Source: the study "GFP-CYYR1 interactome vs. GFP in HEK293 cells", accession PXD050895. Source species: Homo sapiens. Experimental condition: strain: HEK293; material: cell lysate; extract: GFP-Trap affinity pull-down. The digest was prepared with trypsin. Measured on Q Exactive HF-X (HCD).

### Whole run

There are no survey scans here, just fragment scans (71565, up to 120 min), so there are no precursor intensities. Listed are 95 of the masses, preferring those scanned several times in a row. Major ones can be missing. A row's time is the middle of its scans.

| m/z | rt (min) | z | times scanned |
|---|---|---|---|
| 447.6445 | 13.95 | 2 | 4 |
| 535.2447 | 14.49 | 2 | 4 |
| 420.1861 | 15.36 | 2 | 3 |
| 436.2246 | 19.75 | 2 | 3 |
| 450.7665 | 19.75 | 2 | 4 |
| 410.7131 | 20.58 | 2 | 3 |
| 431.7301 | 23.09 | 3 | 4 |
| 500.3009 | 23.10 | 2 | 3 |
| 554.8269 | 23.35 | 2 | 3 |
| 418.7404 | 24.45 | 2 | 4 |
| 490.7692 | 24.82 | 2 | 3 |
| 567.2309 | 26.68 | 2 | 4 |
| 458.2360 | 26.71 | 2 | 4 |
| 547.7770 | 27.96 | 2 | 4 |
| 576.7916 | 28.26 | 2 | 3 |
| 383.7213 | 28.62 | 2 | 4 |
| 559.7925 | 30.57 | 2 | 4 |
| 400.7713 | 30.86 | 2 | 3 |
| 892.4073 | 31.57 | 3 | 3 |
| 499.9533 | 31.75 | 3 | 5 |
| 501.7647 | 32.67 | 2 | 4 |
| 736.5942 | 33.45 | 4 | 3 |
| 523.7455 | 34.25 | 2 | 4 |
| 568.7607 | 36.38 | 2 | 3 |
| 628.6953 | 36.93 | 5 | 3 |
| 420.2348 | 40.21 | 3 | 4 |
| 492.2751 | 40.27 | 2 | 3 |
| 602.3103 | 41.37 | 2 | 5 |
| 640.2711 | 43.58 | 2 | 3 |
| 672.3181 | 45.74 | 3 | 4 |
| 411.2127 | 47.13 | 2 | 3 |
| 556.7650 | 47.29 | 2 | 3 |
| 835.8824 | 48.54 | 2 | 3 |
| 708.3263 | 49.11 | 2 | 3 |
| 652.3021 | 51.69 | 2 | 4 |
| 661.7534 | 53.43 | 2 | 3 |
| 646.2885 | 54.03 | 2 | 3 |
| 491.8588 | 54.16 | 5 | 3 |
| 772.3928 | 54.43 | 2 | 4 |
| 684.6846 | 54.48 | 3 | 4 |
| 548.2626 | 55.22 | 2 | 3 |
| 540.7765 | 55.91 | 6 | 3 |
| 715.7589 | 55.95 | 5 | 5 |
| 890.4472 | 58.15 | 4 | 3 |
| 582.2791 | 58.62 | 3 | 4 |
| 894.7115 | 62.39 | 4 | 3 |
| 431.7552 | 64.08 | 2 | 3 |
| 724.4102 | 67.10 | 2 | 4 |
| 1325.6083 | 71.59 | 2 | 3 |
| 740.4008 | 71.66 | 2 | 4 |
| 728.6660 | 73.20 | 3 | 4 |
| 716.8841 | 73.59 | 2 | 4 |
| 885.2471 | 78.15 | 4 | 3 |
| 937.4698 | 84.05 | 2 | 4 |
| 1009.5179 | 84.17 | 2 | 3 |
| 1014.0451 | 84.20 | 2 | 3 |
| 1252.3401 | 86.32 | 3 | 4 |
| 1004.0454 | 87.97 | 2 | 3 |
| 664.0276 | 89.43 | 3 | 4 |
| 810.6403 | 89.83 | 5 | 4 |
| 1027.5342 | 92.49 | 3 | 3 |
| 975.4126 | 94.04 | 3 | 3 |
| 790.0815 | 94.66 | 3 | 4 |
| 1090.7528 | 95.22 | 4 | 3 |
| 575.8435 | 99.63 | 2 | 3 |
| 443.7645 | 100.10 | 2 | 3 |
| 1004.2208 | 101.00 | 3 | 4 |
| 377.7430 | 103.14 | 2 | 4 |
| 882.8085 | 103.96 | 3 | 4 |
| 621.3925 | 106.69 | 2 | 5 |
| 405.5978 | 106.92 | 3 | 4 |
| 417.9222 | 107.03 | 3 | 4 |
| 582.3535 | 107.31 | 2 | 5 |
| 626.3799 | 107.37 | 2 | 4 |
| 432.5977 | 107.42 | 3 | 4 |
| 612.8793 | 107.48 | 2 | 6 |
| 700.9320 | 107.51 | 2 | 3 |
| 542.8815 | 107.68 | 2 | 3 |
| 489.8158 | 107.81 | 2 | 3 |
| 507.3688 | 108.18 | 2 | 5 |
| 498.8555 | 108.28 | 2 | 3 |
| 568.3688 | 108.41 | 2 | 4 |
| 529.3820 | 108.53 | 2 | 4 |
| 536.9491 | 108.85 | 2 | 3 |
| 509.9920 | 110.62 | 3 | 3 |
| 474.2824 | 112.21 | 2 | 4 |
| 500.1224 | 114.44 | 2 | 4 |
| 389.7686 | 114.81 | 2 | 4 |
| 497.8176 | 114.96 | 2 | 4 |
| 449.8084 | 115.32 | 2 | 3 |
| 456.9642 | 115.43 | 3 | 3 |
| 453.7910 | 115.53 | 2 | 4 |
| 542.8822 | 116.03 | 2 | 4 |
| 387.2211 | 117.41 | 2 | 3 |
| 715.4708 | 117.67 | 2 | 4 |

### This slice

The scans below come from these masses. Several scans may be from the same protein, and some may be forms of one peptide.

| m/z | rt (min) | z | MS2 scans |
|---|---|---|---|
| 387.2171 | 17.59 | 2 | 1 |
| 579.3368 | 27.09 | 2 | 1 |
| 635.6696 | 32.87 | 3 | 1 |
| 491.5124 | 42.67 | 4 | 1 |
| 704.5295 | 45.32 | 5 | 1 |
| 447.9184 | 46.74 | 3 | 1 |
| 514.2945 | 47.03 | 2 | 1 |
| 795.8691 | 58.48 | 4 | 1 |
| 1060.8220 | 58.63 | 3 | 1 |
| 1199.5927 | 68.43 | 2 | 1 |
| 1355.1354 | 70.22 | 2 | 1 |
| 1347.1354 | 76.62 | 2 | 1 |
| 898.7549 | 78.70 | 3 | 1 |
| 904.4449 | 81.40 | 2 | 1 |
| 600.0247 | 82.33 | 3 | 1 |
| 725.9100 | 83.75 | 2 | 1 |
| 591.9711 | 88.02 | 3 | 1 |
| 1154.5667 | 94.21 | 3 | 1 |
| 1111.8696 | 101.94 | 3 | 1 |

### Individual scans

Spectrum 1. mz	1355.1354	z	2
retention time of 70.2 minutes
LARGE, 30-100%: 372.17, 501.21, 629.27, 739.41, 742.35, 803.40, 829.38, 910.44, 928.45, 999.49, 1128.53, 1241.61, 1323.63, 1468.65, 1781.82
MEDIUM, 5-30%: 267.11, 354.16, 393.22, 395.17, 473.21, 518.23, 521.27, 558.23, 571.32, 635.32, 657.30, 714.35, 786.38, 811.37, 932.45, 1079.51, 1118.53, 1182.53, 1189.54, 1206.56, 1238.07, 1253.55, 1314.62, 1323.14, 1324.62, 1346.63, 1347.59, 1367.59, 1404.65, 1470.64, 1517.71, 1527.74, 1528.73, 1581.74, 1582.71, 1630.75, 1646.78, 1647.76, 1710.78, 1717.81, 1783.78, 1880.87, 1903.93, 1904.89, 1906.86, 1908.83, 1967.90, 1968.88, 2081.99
Matched peaks:
  267.11 int. HE
  354.16 b3-H2O
  372.17 b3
  393.22 y3
  395.17 int. HEQ
  473.21 a4
  501.21 b4
  521.27 y4
  558.23 int. YHEQ
  571.32 y5-CH4SO
  629.27 b5
  635.32 y5
  657.30 int. PANQM(ox)V
  714.35 a6
  739.41 y7-CH4SO
  742.35 b6
  786.38 y7-NH3
  803.40 y7
  811.37 b7-H2O
  829.38 b7
  910.44 b8-H2O
  928.45 b8
  932.45 y8
  999.49 b9
  1079.51 y9
  1118.53 y10-CH4SO
  1128.53 b10
  1182.53 y10
  1241.61 b11
  1323.14 parent-CH4SO²⁺
  1323.63 parent-CH4SO²⁺ M+1
  1346.63 parent-NH3²⁺
  1367.59 y12
  1404.65 y13-CH4SO
  1468.65 y13
  1527.74 b14
  1581.74 y14
  1630.75 b15
  1646.78 y15-CH4SO
  1710.78 y15
  1717.81 y16-CH4SO
  1781.82 y16
  1880.87 y17
  1906.86 b17
  1967.90 y18
Best hit: AYHEQLSVAEITNACFEPANQM(ox)VK - 0.99
Protein: Tubulin alpha-1B chain (TUBA1B, P68363) (or a close relative)

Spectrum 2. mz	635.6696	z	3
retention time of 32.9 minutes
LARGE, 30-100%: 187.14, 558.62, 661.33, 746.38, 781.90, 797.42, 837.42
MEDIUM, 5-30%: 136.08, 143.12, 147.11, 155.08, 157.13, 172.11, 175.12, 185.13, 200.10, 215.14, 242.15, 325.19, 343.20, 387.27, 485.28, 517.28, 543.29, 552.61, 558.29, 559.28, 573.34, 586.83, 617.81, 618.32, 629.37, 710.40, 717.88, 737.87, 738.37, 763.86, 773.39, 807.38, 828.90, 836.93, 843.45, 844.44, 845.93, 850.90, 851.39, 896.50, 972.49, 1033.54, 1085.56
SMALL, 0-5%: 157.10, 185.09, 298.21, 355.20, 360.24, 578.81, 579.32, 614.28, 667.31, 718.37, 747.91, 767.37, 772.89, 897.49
Matched peaks:
  172.11 int. QA-CO
  175.12 y1
  187.14 a2
  200.10 int. QA
  215.14 b2
  242.15 int. LQ
  325.19 b3-H2O
  343.20 b3
  387.27 y3
  517.28 y9²⁺
  573.34 y5
  617.81 y11²⁺
  618.32 y11²⁺ M+1
  661.33 y12²⁺
  710.40 y6
  717.88 y13²⁺
  737.87 y14-NH3²⁺
  746.38 y14²⁺
  772.89 y15-H2O²⁺
  773.39 y15-NH3²⁺
  781.90 y15²⁺
  797.42 y7
  836.93 y16-H2O²⁺
  837.42 y16-NH3²⁺
  845.93 y16²⁺
  896.50 y8
  1033.54 y9
Best hit: TLQAGLSSNHVSHGEVLR - 0.99
Protein: Elongator complex protein 1 (ELP1, O95163)

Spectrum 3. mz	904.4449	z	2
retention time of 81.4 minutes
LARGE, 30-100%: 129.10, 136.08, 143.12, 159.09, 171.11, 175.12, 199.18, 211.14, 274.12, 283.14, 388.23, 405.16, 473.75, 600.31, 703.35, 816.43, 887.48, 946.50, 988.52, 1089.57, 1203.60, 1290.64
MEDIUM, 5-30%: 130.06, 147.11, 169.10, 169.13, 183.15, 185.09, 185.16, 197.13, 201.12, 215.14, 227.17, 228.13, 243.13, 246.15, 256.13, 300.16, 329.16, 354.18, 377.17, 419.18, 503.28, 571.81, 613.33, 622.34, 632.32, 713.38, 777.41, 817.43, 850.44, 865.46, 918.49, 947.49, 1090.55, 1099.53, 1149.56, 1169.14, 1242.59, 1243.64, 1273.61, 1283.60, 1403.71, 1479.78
Matched peaks:
  143.12 a2
  159.09 imm. W
  171.11 b2
  175.12 y1
  201.12 int. LS
  246.15 y2
  274.12 b3
  329.16 int. AWA
  377.17 a4
  405.16 b4
  503.28 y4
  632.32 y5
  703.35 y6
  816.43 y7
  887.48 y8
  988.52 y9
  1089.57 y10
  1203.60 y11
  1273.61 y12-NH3
  1290.64 y12
  1403.71 y13
Best hit: AVCMLSNTTAIAEAWAR - 0.99
Protein: Tubulin alpha-1B chain (TUBA1B, P68363) (or a close relative)

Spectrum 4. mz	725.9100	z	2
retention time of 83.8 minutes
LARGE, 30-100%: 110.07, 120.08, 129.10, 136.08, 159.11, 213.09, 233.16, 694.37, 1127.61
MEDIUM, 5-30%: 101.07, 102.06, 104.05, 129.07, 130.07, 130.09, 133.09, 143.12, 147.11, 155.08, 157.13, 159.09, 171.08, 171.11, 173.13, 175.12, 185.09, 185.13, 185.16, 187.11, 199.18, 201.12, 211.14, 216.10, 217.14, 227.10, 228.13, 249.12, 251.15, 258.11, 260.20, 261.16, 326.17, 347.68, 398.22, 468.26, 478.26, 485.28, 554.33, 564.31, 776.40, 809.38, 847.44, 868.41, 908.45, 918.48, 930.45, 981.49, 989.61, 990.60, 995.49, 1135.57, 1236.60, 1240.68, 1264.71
Matched peaks:
  120.08 imm. F
  129.10 y1-H2O
  130.09 y1-NH3
  147.11 y1
  159.11 a2
  187.11 b2
  260.20 y2
  989.61 y9
  1264.71 y12
Best hit: SVSTSPSILTAFLK - 0.90
Protein: G protein-regulated inducer of neurite outgrowth 3 (GPRIN3, Q6ZVF9)

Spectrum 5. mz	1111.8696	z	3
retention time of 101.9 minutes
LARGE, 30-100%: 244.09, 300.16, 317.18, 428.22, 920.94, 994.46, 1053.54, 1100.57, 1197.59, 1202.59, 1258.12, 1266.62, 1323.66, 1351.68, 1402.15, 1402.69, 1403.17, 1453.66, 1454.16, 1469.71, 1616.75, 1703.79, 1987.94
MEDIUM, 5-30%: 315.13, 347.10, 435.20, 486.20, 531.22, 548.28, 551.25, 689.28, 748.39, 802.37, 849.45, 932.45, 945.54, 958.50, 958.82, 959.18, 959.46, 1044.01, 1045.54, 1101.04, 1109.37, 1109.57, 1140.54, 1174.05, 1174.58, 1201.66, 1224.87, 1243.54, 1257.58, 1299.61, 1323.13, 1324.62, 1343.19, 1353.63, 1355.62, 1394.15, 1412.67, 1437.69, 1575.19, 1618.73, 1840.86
Matched peaks:
  244.09 int. DQ
  300.16 b3
  315.13 int. ADQ
  347.10 int. DQC
  428.22 b4
  435.20 y3
  531.22 b5
  548.28 y4
  689.28 b7
  802.37 b8
  849.45 y7
  920.94 y18²⁺
  994.46 y19²⁺
  1044.01 y20²⁺
  1053.54 y9
  1100.57 y21²⁺
  1197.59 y11
  1202.59 y23²⁺
  1258.12 y24-NH3²⁺
  1266.62 y24²⁺
  1343.19 y26-NH3²⁺
  1351.68 y26²⁺
  1412.67 y14
  1469.71 y15
  1616.75 y16
  1703.79 y17
  1840.86 y18
  1987.94 y19
Best hit: LADQCTGLQGFLVFHSFGGGTGSGFTSLLMER - 0.99
Protein: Tubulin alpha-1B chain (TUBA1B, P68363) (or a close relative)

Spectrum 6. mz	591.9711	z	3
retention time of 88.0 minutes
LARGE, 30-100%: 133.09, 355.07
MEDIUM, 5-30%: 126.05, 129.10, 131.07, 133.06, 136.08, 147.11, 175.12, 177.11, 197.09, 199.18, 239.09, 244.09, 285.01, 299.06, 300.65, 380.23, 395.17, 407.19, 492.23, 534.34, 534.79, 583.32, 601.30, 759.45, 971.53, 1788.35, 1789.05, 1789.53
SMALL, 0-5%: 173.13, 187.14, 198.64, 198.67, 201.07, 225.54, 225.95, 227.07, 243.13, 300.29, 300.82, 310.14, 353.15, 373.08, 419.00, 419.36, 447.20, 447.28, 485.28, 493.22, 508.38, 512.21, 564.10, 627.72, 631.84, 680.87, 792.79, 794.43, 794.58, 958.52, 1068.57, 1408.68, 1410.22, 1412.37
Matched peaks:
  175.12 y1
  197.09 b2-H2O
  380.23 y6²⁺
  512.21 b5
  534.34 y4
  534.79 y9²⁺
  583.32 y10²⁺
  631.84 y11²⁺
  759.45 y6
  971.53 y8
  1068.57 y9
Best hit: (ac)-TAPCPPPPPDPQFVLR - 0.90
Protein: Guanine nucleotide-binding protein subunit beta-like protein 1 (GNB1L, Q9BYB4)

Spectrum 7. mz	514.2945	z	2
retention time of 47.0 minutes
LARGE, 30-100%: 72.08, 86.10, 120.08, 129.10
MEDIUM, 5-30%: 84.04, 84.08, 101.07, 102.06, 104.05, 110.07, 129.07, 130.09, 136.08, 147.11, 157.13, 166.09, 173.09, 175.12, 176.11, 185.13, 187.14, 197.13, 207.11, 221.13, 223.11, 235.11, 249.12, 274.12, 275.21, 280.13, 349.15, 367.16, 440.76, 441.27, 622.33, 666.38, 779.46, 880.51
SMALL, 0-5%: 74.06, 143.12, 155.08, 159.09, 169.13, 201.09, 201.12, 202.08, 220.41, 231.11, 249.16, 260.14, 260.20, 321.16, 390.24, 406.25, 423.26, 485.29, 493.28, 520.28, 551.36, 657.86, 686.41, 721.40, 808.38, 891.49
Matched peaks:
  74.06 imm. T
  84.08 imm. K-NH3
  86.10 imm. L/I
  120.08 imm. F
  129.10 y1-H2O
  130.09 y1-NH3
  136.08 imm. Y
  147.11 y1
  221.13 a2
  231.11 b2-H2O
  249.12 b2
  260.20 y2
  390.24 y6²⁺
  423.26 y3
  440.76 y7²⁺
  520.28 int. IDKY
  551.36 y4
  666.38 y5
  779.46 y6
  880.51 y7
Best hit: FTIDKYLK - 0.99
Protein: Elongator complex protein 1 (ELP1, O95163)

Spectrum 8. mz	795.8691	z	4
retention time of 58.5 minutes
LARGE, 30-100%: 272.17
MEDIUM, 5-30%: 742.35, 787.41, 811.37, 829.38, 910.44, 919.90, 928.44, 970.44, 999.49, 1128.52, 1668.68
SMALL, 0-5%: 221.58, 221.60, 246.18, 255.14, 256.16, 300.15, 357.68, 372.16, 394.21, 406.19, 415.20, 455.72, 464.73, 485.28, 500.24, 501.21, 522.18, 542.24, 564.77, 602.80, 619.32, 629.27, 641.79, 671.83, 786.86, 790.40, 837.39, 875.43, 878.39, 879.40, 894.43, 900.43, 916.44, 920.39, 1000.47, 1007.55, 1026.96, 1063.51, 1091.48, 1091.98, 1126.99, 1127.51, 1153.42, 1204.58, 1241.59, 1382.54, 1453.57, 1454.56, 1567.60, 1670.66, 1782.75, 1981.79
Relative to scan 1, the neutral mass is about 471.19 Da heavier. Shared peaks include scan 1's b3, b4, b5, b6, b7, b8, b9 and b10.
Matched peaks:
  255.14 y2-NH3
  272.17 y2
  300.15 int. VAE
  372.16 b3
  406.19 b7-H2O²⁺
  415.20 b7²⁺
  455.72 b8-H2O²⁺
  464.73 b8²⁺
  500.24 b9²⁺
  501.21 b4
  564.77 b10²⁺
  629.27 b5
  671.83 b12²⁺
  742.35 b6
  811.37 b7-H2O
  829.38 b7
  910.44 b8-H2O
  919.90 y16²⁺
  928.44 b8
  970.44 y17²⁺
  999.49 b9
  1026.96 y18²⁺
  1091.48 y19²⁺
  1091.98 y19²⁺ M+1
  1126.99 y20²⁺
  1128.52 b10
Best hit: AYHEQLSVAEITNACFEPANQM(ox)VKCDPR - 0.90
Protein: Tubulin alpha-1B chain (TUBA1B, P68363) (or a close relative)

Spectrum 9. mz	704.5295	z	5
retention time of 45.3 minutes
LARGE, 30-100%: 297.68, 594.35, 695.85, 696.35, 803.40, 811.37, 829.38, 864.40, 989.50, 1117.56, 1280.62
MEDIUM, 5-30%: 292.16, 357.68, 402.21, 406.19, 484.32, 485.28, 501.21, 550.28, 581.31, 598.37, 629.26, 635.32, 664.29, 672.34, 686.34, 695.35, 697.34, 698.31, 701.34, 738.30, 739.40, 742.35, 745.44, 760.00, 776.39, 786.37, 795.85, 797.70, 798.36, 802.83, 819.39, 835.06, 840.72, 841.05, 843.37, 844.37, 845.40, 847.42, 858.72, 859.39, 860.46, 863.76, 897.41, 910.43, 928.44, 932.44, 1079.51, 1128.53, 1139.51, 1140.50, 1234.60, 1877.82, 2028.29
Matched peaks:
  297.68 y5²⁺
  406.19 b7-H2O²⁺
  501.21 b4
  594.35 y5
  629.26 b5
  742.35 b6
  760.00 y20³⁺
  797.70 y21³⁺
  798.36 y14-NH3²⁺
  811.37 b7-H2O
  829.38 b7
  840.72 y22³⁺
  841.05 y22³⁺ M+1
  844.37 y7
  864.40 y23³⁺
  897.41 y24³⁺
  910.43 b8-H2O
  928.44 b8
  1128.53 b10
  1139.51 y20²⁺
Best hit: AYHEQLSVAEITNACFEPANQMVKC(diox)DPRHGK - 0.35
Protein: Tubulin alpha-1B chain (TUBA1B, P68363) (or a close relative), if the peptide is right

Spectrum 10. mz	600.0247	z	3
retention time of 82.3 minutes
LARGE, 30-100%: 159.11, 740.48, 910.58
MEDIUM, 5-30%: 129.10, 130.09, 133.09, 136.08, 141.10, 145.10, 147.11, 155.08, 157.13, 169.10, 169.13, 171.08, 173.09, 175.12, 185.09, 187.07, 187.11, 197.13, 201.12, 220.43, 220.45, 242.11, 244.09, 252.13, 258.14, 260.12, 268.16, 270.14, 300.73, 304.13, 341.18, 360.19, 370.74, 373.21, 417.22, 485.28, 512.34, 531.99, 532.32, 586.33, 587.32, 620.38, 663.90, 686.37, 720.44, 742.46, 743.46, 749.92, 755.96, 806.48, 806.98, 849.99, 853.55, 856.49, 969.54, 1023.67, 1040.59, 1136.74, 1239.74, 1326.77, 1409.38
Matched peaks:
  129.10 y1-H2O
  130.09 y1-NH3
  145.10 int. TA-CO
  147.11 y1
  155.08 int. TA-H2O
  159.11 a2
  169.10 b2-H2O
  173.09 int. TA
  187.11 b2
  201.12 int. LS
  242.11 int. STA-H2O
  258.14 y2-NH3
  260.12 int. STA
  268.16 int. GLP
  270.14 b3-H2O
  304.13 int. LSC
  341.18 b4-H2O
  370.74 y6²⁺
  373.21 int. STAL
  417.22 int. LSCL
  512.34 y9²⁺
  620.38 y11²⁺
  663.90 y12²⁺
  720.44 y13²⁺
  740.48 y6
  755.96 y14²⁺
  806.48 y15²⁺
  806.98 y15²⁺ M+1
  849.99 y16²⁺
  853.55 y7
  910.58 y8
  1023.67 y9
  1040.59 b11-H2O
  1136.74 y10
  1239.74 y11
  1326.77 y12
Best hit: VSTALSCLLGLPLRVQK - 0.99
Protein: RNA 3'-terminal phosphate cyclase (RTCA, O00442)

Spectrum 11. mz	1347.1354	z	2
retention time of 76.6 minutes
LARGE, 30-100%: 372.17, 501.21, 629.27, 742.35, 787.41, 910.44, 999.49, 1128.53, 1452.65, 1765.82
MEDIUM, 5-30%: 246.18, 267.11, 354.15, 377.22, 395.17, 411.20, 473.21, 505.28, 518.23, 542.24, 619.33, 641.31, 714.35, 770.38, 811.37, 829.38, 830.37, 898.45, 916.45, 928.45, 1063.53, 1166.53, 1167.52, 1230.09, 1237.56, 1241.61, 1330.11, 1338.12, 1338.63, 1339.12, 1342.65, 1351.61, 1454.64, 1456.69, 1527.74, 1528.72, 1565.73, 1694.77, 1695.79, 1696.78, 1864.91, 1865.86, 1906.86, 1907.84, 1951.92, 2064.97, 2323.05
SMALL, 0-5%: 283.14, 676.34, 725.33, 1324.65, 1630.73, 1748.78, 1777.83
Relative to scan 1, this peptide measures about 16.00 Da lighter. The peaks in common include scan 1's b7, b8, b9, b10, b11, b14, b15 and b17. Moved by the same mass: scan 1's y3 to 377.22, y4 to 505.28, y5 to 619.33, y7 to 787.41, y8 to 916.45.
Matched peaks:
  246.18 y2
  267.11 int. HE
  283.14 int. PAN
  354.15 b3-H2O
  372.17 b3
  377.22 y3
  395.17 int. HEQ
  411.20 int. PANQ
  473.21 a4
  501.21 b4
  505.28 y4
  542.24 int. PANQM
  619.33 y5
  629.27 b5
  641.31 int. PANQMV
  714.35 a6
  725.33 b6-NH3
  742.35 b6
  770.38 y7-NH3
  787.41 y7
  811.37 b7-H2O
  829.38 b7
  898.45 y8-H2O
  910.44 b8-H2O
  916.45 y8
  928.45 b8
  999.49 b9
  1063.53 y9
  1128.53 b10
  1166.53 y10
  1230.09 y22²⁺
  1237.56 y11
  1241.61 b11
  1324.65 b12-H2O
  1338.12 parent-H2O²⁺
  1338.63 parent-NH3²⁺
  1342.65 b12
  1351.61 y12
  1452.65 y13
  1456.69 b13
  1527.74 b14
  1565.73 y14
  1630.73 b15
  1694.77 y15
  1748.78 y16-NH3
  1765.82 y16
  1777.83 b16
  1864.91 y17
  1906.86 b17
  1951.92 y18
Best hit: AYHEQLSVAEITNACFEPANQMVK - 0.99
Protein: Tubulin alpha-1B chain (TUBA1B, P68363) (or a close relative)

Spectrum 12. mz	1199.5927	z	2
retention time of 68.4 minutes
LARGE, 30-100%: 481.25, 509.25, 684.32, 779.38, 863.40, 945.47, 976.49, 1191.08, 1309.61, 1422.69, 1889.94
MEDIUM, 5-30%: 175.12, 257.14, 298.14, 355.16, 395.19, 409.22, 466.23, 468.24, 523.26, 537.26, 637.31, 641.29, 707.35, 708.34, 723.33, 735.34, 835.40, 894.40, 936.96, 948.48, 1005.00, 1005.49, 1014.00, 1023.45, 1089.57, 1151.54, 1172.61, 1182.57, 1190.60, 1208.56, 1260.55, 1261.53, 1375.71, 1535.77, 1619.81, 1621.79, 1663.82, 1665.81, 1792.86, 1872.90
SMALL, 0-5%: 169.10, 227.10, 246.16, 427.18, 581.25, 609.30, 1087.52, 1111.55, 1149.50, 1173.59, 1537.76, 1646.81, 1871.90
Matched peaks:
  175.12 y1
  227.10 int. PE
  246.16 y2
  355.16 b3-NH3
  409.22 y3
  468.24 int. PEQL
  481.25 a4
  509.25 b4
  523.26 y4
  637.31 y5
  707.35 a6
  708.34 y6
  735.34 b6
  779.38 y7
  863.40 b7
  894.40 y8
  936.96 y17-NH3²⁺
  945.47 y17²⁺
  976.49 b8
  1005.00 y18-H2O²⁺
  1005.49 y18-NH3²⁺
  1014.00 y18²⁺
  1023.45 y9
  1087.52 y19²⁺
  1089.57 b9
  1151.54 y10
  1172.61 b10-H2O
  1173.59 b10-NH3
  1190.60 b10
  1191.08 parent-NH3²⁺
  1208.56 y11
  1309.61 y12
  1375.71 b12
  1422.69 y13
  1535.77 y14
  1619.81 b14
  1646.81 y15-NH3
  1663.82 y15
  1792.86 y16
  1871.90 y17-H2O
  1872.90 y17-NH3
  1889.94 y17
Best hit: (pyro)-QLFHPEQLITGKEDAANNYAR - 0.99
Protein: Tubulin alpha-1B chain (TUBA1B, P68363) (or a close relative)

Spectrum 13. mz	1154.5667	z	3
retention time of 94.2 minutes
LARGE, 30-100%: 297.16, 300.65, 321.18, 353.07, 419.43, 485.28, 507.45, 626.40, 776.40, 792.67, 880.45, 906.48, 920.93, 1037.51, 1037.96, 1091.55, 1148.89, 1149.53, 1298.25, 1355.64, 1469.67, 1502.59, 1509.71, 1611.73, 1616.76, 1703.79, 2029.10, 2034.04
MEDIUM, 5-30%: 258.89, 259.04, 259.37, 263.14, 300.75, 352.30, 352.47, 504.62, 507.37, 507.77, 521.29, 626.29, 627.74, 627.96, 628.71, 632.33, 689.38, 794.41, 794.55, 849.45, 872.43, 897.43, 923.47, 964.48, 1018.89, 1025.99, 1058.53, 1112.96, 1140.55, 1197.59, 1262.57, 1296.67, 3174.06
Against scan 5, this peptide measures about 128.09 Da heavier. Shared peaks include that scan's y7, y11, y16, y17 and y18²⁺.
Matched peaks:
  849.45 y7
  920.93 y18²⁺
  923.47 b17²⁺
  1058.53 b10
  1091.55 y21-H2O²⁺
  1148.89 parent-NH3³⁺
  1197.59 y11
  1355.64 y13
  1616.76 y16
  1703.79 y17
Best hit: KLADQCTGLQGFLVFHSFGGGTGSGFTSLLMER - 0.60
Protein: Tubulin alpha-1B chain (TUBA1B, P68363) (or a close relative), if the peptide is right

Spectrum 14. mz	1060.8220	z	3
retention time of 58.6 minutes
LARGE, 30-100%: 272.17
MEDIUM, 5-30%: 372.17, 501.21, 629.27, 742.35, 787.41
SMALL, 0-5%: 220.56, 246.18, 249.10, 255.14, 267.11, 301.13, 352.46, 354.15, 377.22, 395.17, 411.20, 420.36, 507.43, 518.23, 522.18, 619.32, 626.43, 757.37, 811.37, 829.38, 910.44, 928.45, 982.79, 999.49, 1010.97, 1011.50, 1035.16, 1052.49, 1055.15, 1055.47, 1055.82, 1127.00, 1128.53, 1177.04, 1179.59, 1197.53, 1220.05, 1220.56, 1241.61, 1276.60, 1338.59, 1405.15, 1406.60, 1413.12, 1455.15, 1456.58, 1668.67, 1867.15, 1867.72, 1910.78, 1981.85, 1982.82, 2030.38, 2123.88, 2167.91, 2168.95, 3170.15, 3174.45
The same neutral mass as scan 8, at another charge and at about the same time. Recurring here: that scan's b5, b6, b7, b8, b9, b10, y2 and y20²⁺.
Matched peaks:
  249.10 int. HE-H2O
  255.14 y2-NH3
  267.11 int. HE
  272.17 y2
  354.15 b3-H2O
  372.17 b3
  395.17 int. HEQ
  411.20 int. PANQ
  501.21 b4
  629.27 b5
  742.35 b6
  811.37 b7-H2O
  829.38 b7
  910.44 b8-H2O
  928.45 b8
  982.79 y26³⁺
  999.49 b9
  1055.15 parent-NH3³⁺
  1127.00 y20²⁺
  1128.53 b10
  1220.05 y22²⁺
  1220.56 y22²⁺ M+1
  1241.61 b11
  1276.60 y23²⁺
  1405.15 y25²⁺
  1455.15 b26²⁺
Best hit: AYHEQLSVAEITNACFEPANQM(ox)VKCDPR - 0.90
Protein: Tubulin alpha-1B chain (TUBA1B, P68363) (or a close relative)

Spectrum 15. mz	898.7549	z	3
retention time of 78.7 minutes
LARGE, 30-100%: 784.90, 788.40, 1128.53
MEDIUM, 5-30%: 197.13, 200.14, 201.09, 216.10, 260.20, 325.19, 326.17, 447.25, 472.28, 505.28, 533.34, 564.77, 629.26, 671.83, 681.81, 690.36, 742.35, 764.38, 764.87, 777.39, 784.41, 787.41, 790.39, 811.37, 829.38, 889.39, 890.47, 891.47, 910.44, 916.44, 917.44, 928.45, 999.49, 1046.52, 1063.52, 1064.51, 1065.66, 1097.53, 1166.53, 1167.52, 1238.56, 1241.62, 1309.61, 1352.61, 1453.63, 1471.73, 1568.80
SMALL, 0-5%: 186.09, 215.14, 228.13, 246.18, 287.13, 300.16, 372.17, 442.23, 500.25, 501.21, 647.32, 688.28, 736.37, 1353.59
Relative to scan 11, the neutral mass is about 0.99 Da heavier. Recurring here: scan 11's b6, b7, b8, b9, b10, b11, y2 and y4. Shifted by that mass: that scan's y7 to 788.40, y8 to 917.44, y9 to 1064.51, y10 to 1167.52, y11 to 1238.56.
Matched peaks:
  186.09 int. NA
  197.13 int. IT-H2O
  201.09 int. AE
  215.14 int. IT
  216.10 int. TN
  246.18 y2
  287.13 int. TNA
  300.16 int. VAE
  372.17 b3
  500.25 b9²⁺
  501.21 b4
  505.28 y4
  564.77 b10²⁺
  629.26 b5
  671.83 b12²⁺
  742.35 b6
  764.38 b14²⁺
  788.40 y7
  811.37 b7-H2O
  829.38 b7
  910.44 b8-H2O
  917.44 y8
  928.45 b8
  999.49 b9
  1064.51 y9
  1097.53 y20²⁺
  1128.53 b10
  1167.52 y10
  1238.56 y11
  1241.62 b11
  1352.61 y12
  1453.63 y13
Best hit: AYHEQLSVAEITNACFEPAN(deam)QMVK - 0.65
Protein: Tubulin alpha-1B chain (TUBA1B, P68363) (or a close relative), if the peptide is right

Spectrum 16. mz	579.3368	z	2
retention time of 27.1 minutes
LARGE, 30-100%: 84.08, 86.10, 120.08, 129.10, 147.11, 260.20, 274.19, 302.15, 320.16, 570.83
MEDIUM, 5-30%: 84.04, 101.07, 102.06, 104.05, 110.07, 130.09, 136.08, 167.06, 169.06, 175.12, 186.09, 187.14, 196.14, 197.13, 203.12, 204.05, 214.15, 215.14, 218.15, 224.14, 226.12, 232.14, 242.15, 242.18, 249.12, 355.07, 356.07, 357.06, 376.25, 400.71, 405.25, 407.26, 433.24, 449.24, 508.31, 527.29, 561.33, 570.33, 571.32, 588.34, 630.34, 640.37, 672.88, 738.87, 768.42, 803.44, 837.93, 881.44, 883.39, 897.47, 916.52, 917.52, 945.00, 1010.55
Matched peaks:
  84.04 imm. Q-NH3
  84.08 imm. K-NH3
  86.10 imm. L/I
  101.07 a1
  129.10 y1-H2O
  130.09 y1-NH3
  147.11 y1
  214.15 a2
  224.14 b2-H2O
  242.15 b2
  242.18 y2-H2O
  260.20 y2
  570.33 b5
  570.83 parent-NH3²⁺
  571.32 y5-NH3
  588.34 y5
  803.44 y7
  881.44 b8-NH3
  916.52 y8
Best hit: QLLSQGRDLK - 0.99
Protein: Guanine nucleotide-binding protein subunit beta-like protein 1 (GNB1L, Q9BYB4)

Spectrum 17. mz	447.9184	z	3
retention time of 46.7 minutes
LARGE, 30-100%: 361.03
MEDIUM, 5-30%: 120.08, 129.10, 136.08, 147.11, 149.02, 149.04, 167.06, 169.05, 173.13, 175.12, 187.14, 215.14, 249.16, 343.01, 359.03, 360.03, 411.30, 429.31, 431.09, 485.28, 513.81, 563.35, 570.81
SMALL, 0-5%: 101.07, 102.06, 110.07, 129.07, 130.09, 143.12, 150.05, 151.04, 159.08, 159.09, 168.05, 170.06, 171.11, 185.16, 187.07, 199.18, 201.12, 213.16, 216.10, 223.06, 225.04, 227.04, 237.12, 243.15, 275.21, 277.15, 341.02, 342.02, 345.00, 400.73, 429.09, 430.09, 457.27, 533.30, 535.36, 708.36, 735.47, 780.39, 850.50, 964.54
Matched peaks:
  120.08 imm. F
  129.10 y1-H2O
  130.09 y1-NH3
  136.08 imm. Y
  147.11 y1
  249.16 a2
  275.21 y2
  277.15 b2
  533.30 y9²⁺
  535.36 y4
  735.47 y6
  850.50 y7
  964.54 y8
Best hit: LYTNDSIFLKK - 0.99
Protein: LysM and putative peptidoglycan-binding domain-containing protein 1 (LYSMD1, Q96S90)

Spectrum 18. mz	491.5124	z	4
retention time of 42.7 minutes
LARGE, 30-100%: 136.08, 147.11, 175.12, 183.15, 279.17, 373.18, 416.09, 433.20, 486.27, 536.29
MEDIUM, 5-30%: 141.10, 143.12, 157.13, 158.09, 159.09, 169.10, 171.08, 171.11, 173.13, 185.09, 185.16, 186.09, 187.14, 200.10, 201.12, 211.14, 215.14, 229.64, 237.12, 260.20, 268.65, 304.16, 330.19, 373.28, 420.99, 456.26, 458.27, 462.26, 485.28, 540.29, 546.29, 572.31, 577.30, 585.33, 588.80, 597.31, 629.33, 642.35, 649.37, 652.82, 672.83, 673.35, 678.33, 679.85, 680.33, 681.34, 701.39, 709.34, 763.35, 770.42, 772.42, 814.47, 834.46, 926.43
Matched peaks:
  147.11 y1
  187.14 y3²⁺
  260.20 y2
  373.18 b3
  373.28 y3
  458.27 a4
  486.27 b4
  540.29 y10²⁺
  585.33 b5
  588.80 y11-NH3²⁺
  597.31 y11²⁺
  642.35 b6
  652.82 y12-NH3²⁺
  681.34 y13-NH3²⁺
  770.42 b7
  834.46 y7
Best hit: TDRIVGQNSGTSMKDLLK - 0.99
Protein: Threonine synthase-like 1 (THNSL1, Q8IYQ7)

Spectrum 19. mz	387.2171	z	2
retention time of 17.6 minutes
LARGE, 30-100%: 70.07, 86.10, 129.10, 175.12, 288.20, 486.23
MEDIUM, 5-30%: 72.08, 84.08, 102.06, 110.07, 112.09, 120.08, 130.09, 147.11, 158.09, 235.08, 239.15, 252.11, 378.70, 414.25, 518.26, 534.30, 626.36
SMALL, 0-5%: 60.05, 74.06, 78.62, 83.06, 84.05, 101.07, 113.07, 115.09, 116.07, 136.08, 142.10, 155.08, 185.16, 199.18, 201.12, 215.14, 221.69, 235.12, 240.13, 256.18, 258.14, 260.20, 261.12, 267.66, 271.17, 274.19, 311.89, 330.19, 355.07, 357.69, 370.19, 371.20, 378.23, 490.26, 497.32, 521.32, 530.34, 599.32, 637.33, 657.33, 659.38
Matched peaks: nothing assigned
Best hit: unidentified

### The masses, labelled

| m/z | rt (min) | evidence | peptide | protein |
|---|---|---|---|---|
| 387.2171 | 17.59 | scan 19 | not assigned | - |
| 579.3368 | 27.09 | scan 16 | QLLSQGRDLK | GNB1L |
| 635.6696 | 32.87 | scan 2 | TLQAGLSSNHVSHGEVLR | ELP1 |
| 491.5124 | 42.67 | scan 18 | TDRIVGQNSGTSMKDLLK | THNSL1 |
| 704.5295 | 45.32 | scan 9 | AYHEQLSVAEITNACFEPANQMVKC(diox)DPRHGK (only a guess) | TUBA1B (or a close relative), if the peptide is right |
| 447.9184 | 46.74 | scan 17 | LYTNDSIFLKK | LYSMD1 |
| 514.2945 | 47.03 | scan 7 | FTIDKYLK | ELP1 |
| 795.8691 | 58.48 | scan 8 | AYHEQLSVAEITNACFEPANQM(ox)VKCDPR | TUBA1B (or a close relative) |
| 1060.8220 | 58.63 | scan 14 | AYHEQLSVAEITNACFEPANQM(ox)VKCDPR | TUBA1B (or a close relative) |
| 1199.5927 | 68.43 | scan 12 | (pyro)-QLFHPEQLITGKEDAANNYAR | TUBA1B (or a close relative) |
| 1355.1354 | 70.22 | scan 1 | AYHEQLSVAEITNACFEPANQM(ox)VK | TUBA1B (or a close relative) |
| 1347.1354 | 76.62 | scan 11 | AYHEQLSVAEITNACFEPANQMVK | TUBA1B (or a close relative) |
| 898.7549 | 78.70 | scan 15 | AYHEQLSVAEITNACFEPAN(deam)QMVK (uncertain) | TUBA1B (or a close relative), if the peptide is right |
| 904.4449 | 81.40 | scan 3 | AVCMLSNTTAIAEAWAR | TUBA1B (or a close relative) |
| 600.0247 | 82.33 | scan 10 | VSTALSCLLGLPLRVQK | RTCA |
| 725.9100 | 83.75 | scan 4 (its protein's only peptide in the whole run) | SVSTSPSILTAFLK | GPRIN3 (rests on one peptide) |
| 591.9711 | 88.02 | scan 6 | (ac)-TAPCPPPPPDPQFVLR | GNB1L |
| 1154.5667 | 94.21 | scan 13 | KLADQCTGLQGFLVFHSFGGGTGSGFTSLLMER (uncertain) | TUBA1B (or a close relative), if the peptide is right |
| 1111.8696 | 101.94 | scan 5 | LADQCTGLQGFLVFHSFGGGTGSGFTSLLMER | TUBA1B (or a close relative) |

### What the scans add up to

- Scans 1, 3, 5, 8, 11, 12 and 14: 5 peptides of Tubulin alpha-1B chain (TUBA1B, P68363). These scans cover residues 85-105, 125-156, 281-308 and 374-390 of its 451 residues. Each could also come from a close relative. Scans 9, 13 and 15 may belong here too.
- Scans 2 and 7: 2 peptides of Elongator complex protein 1 (ELP1, O95163). These scans cover residues 672-689 and 934-941 of its 1332 residues.
- Scans 6 and 16: 2 peptides of Guanine nucleotide-binding protein subunit beta-like protein 1 (GNB1L, Q9BYB4). These scans cover residues 2-17 and 82-91 of its 327 residues.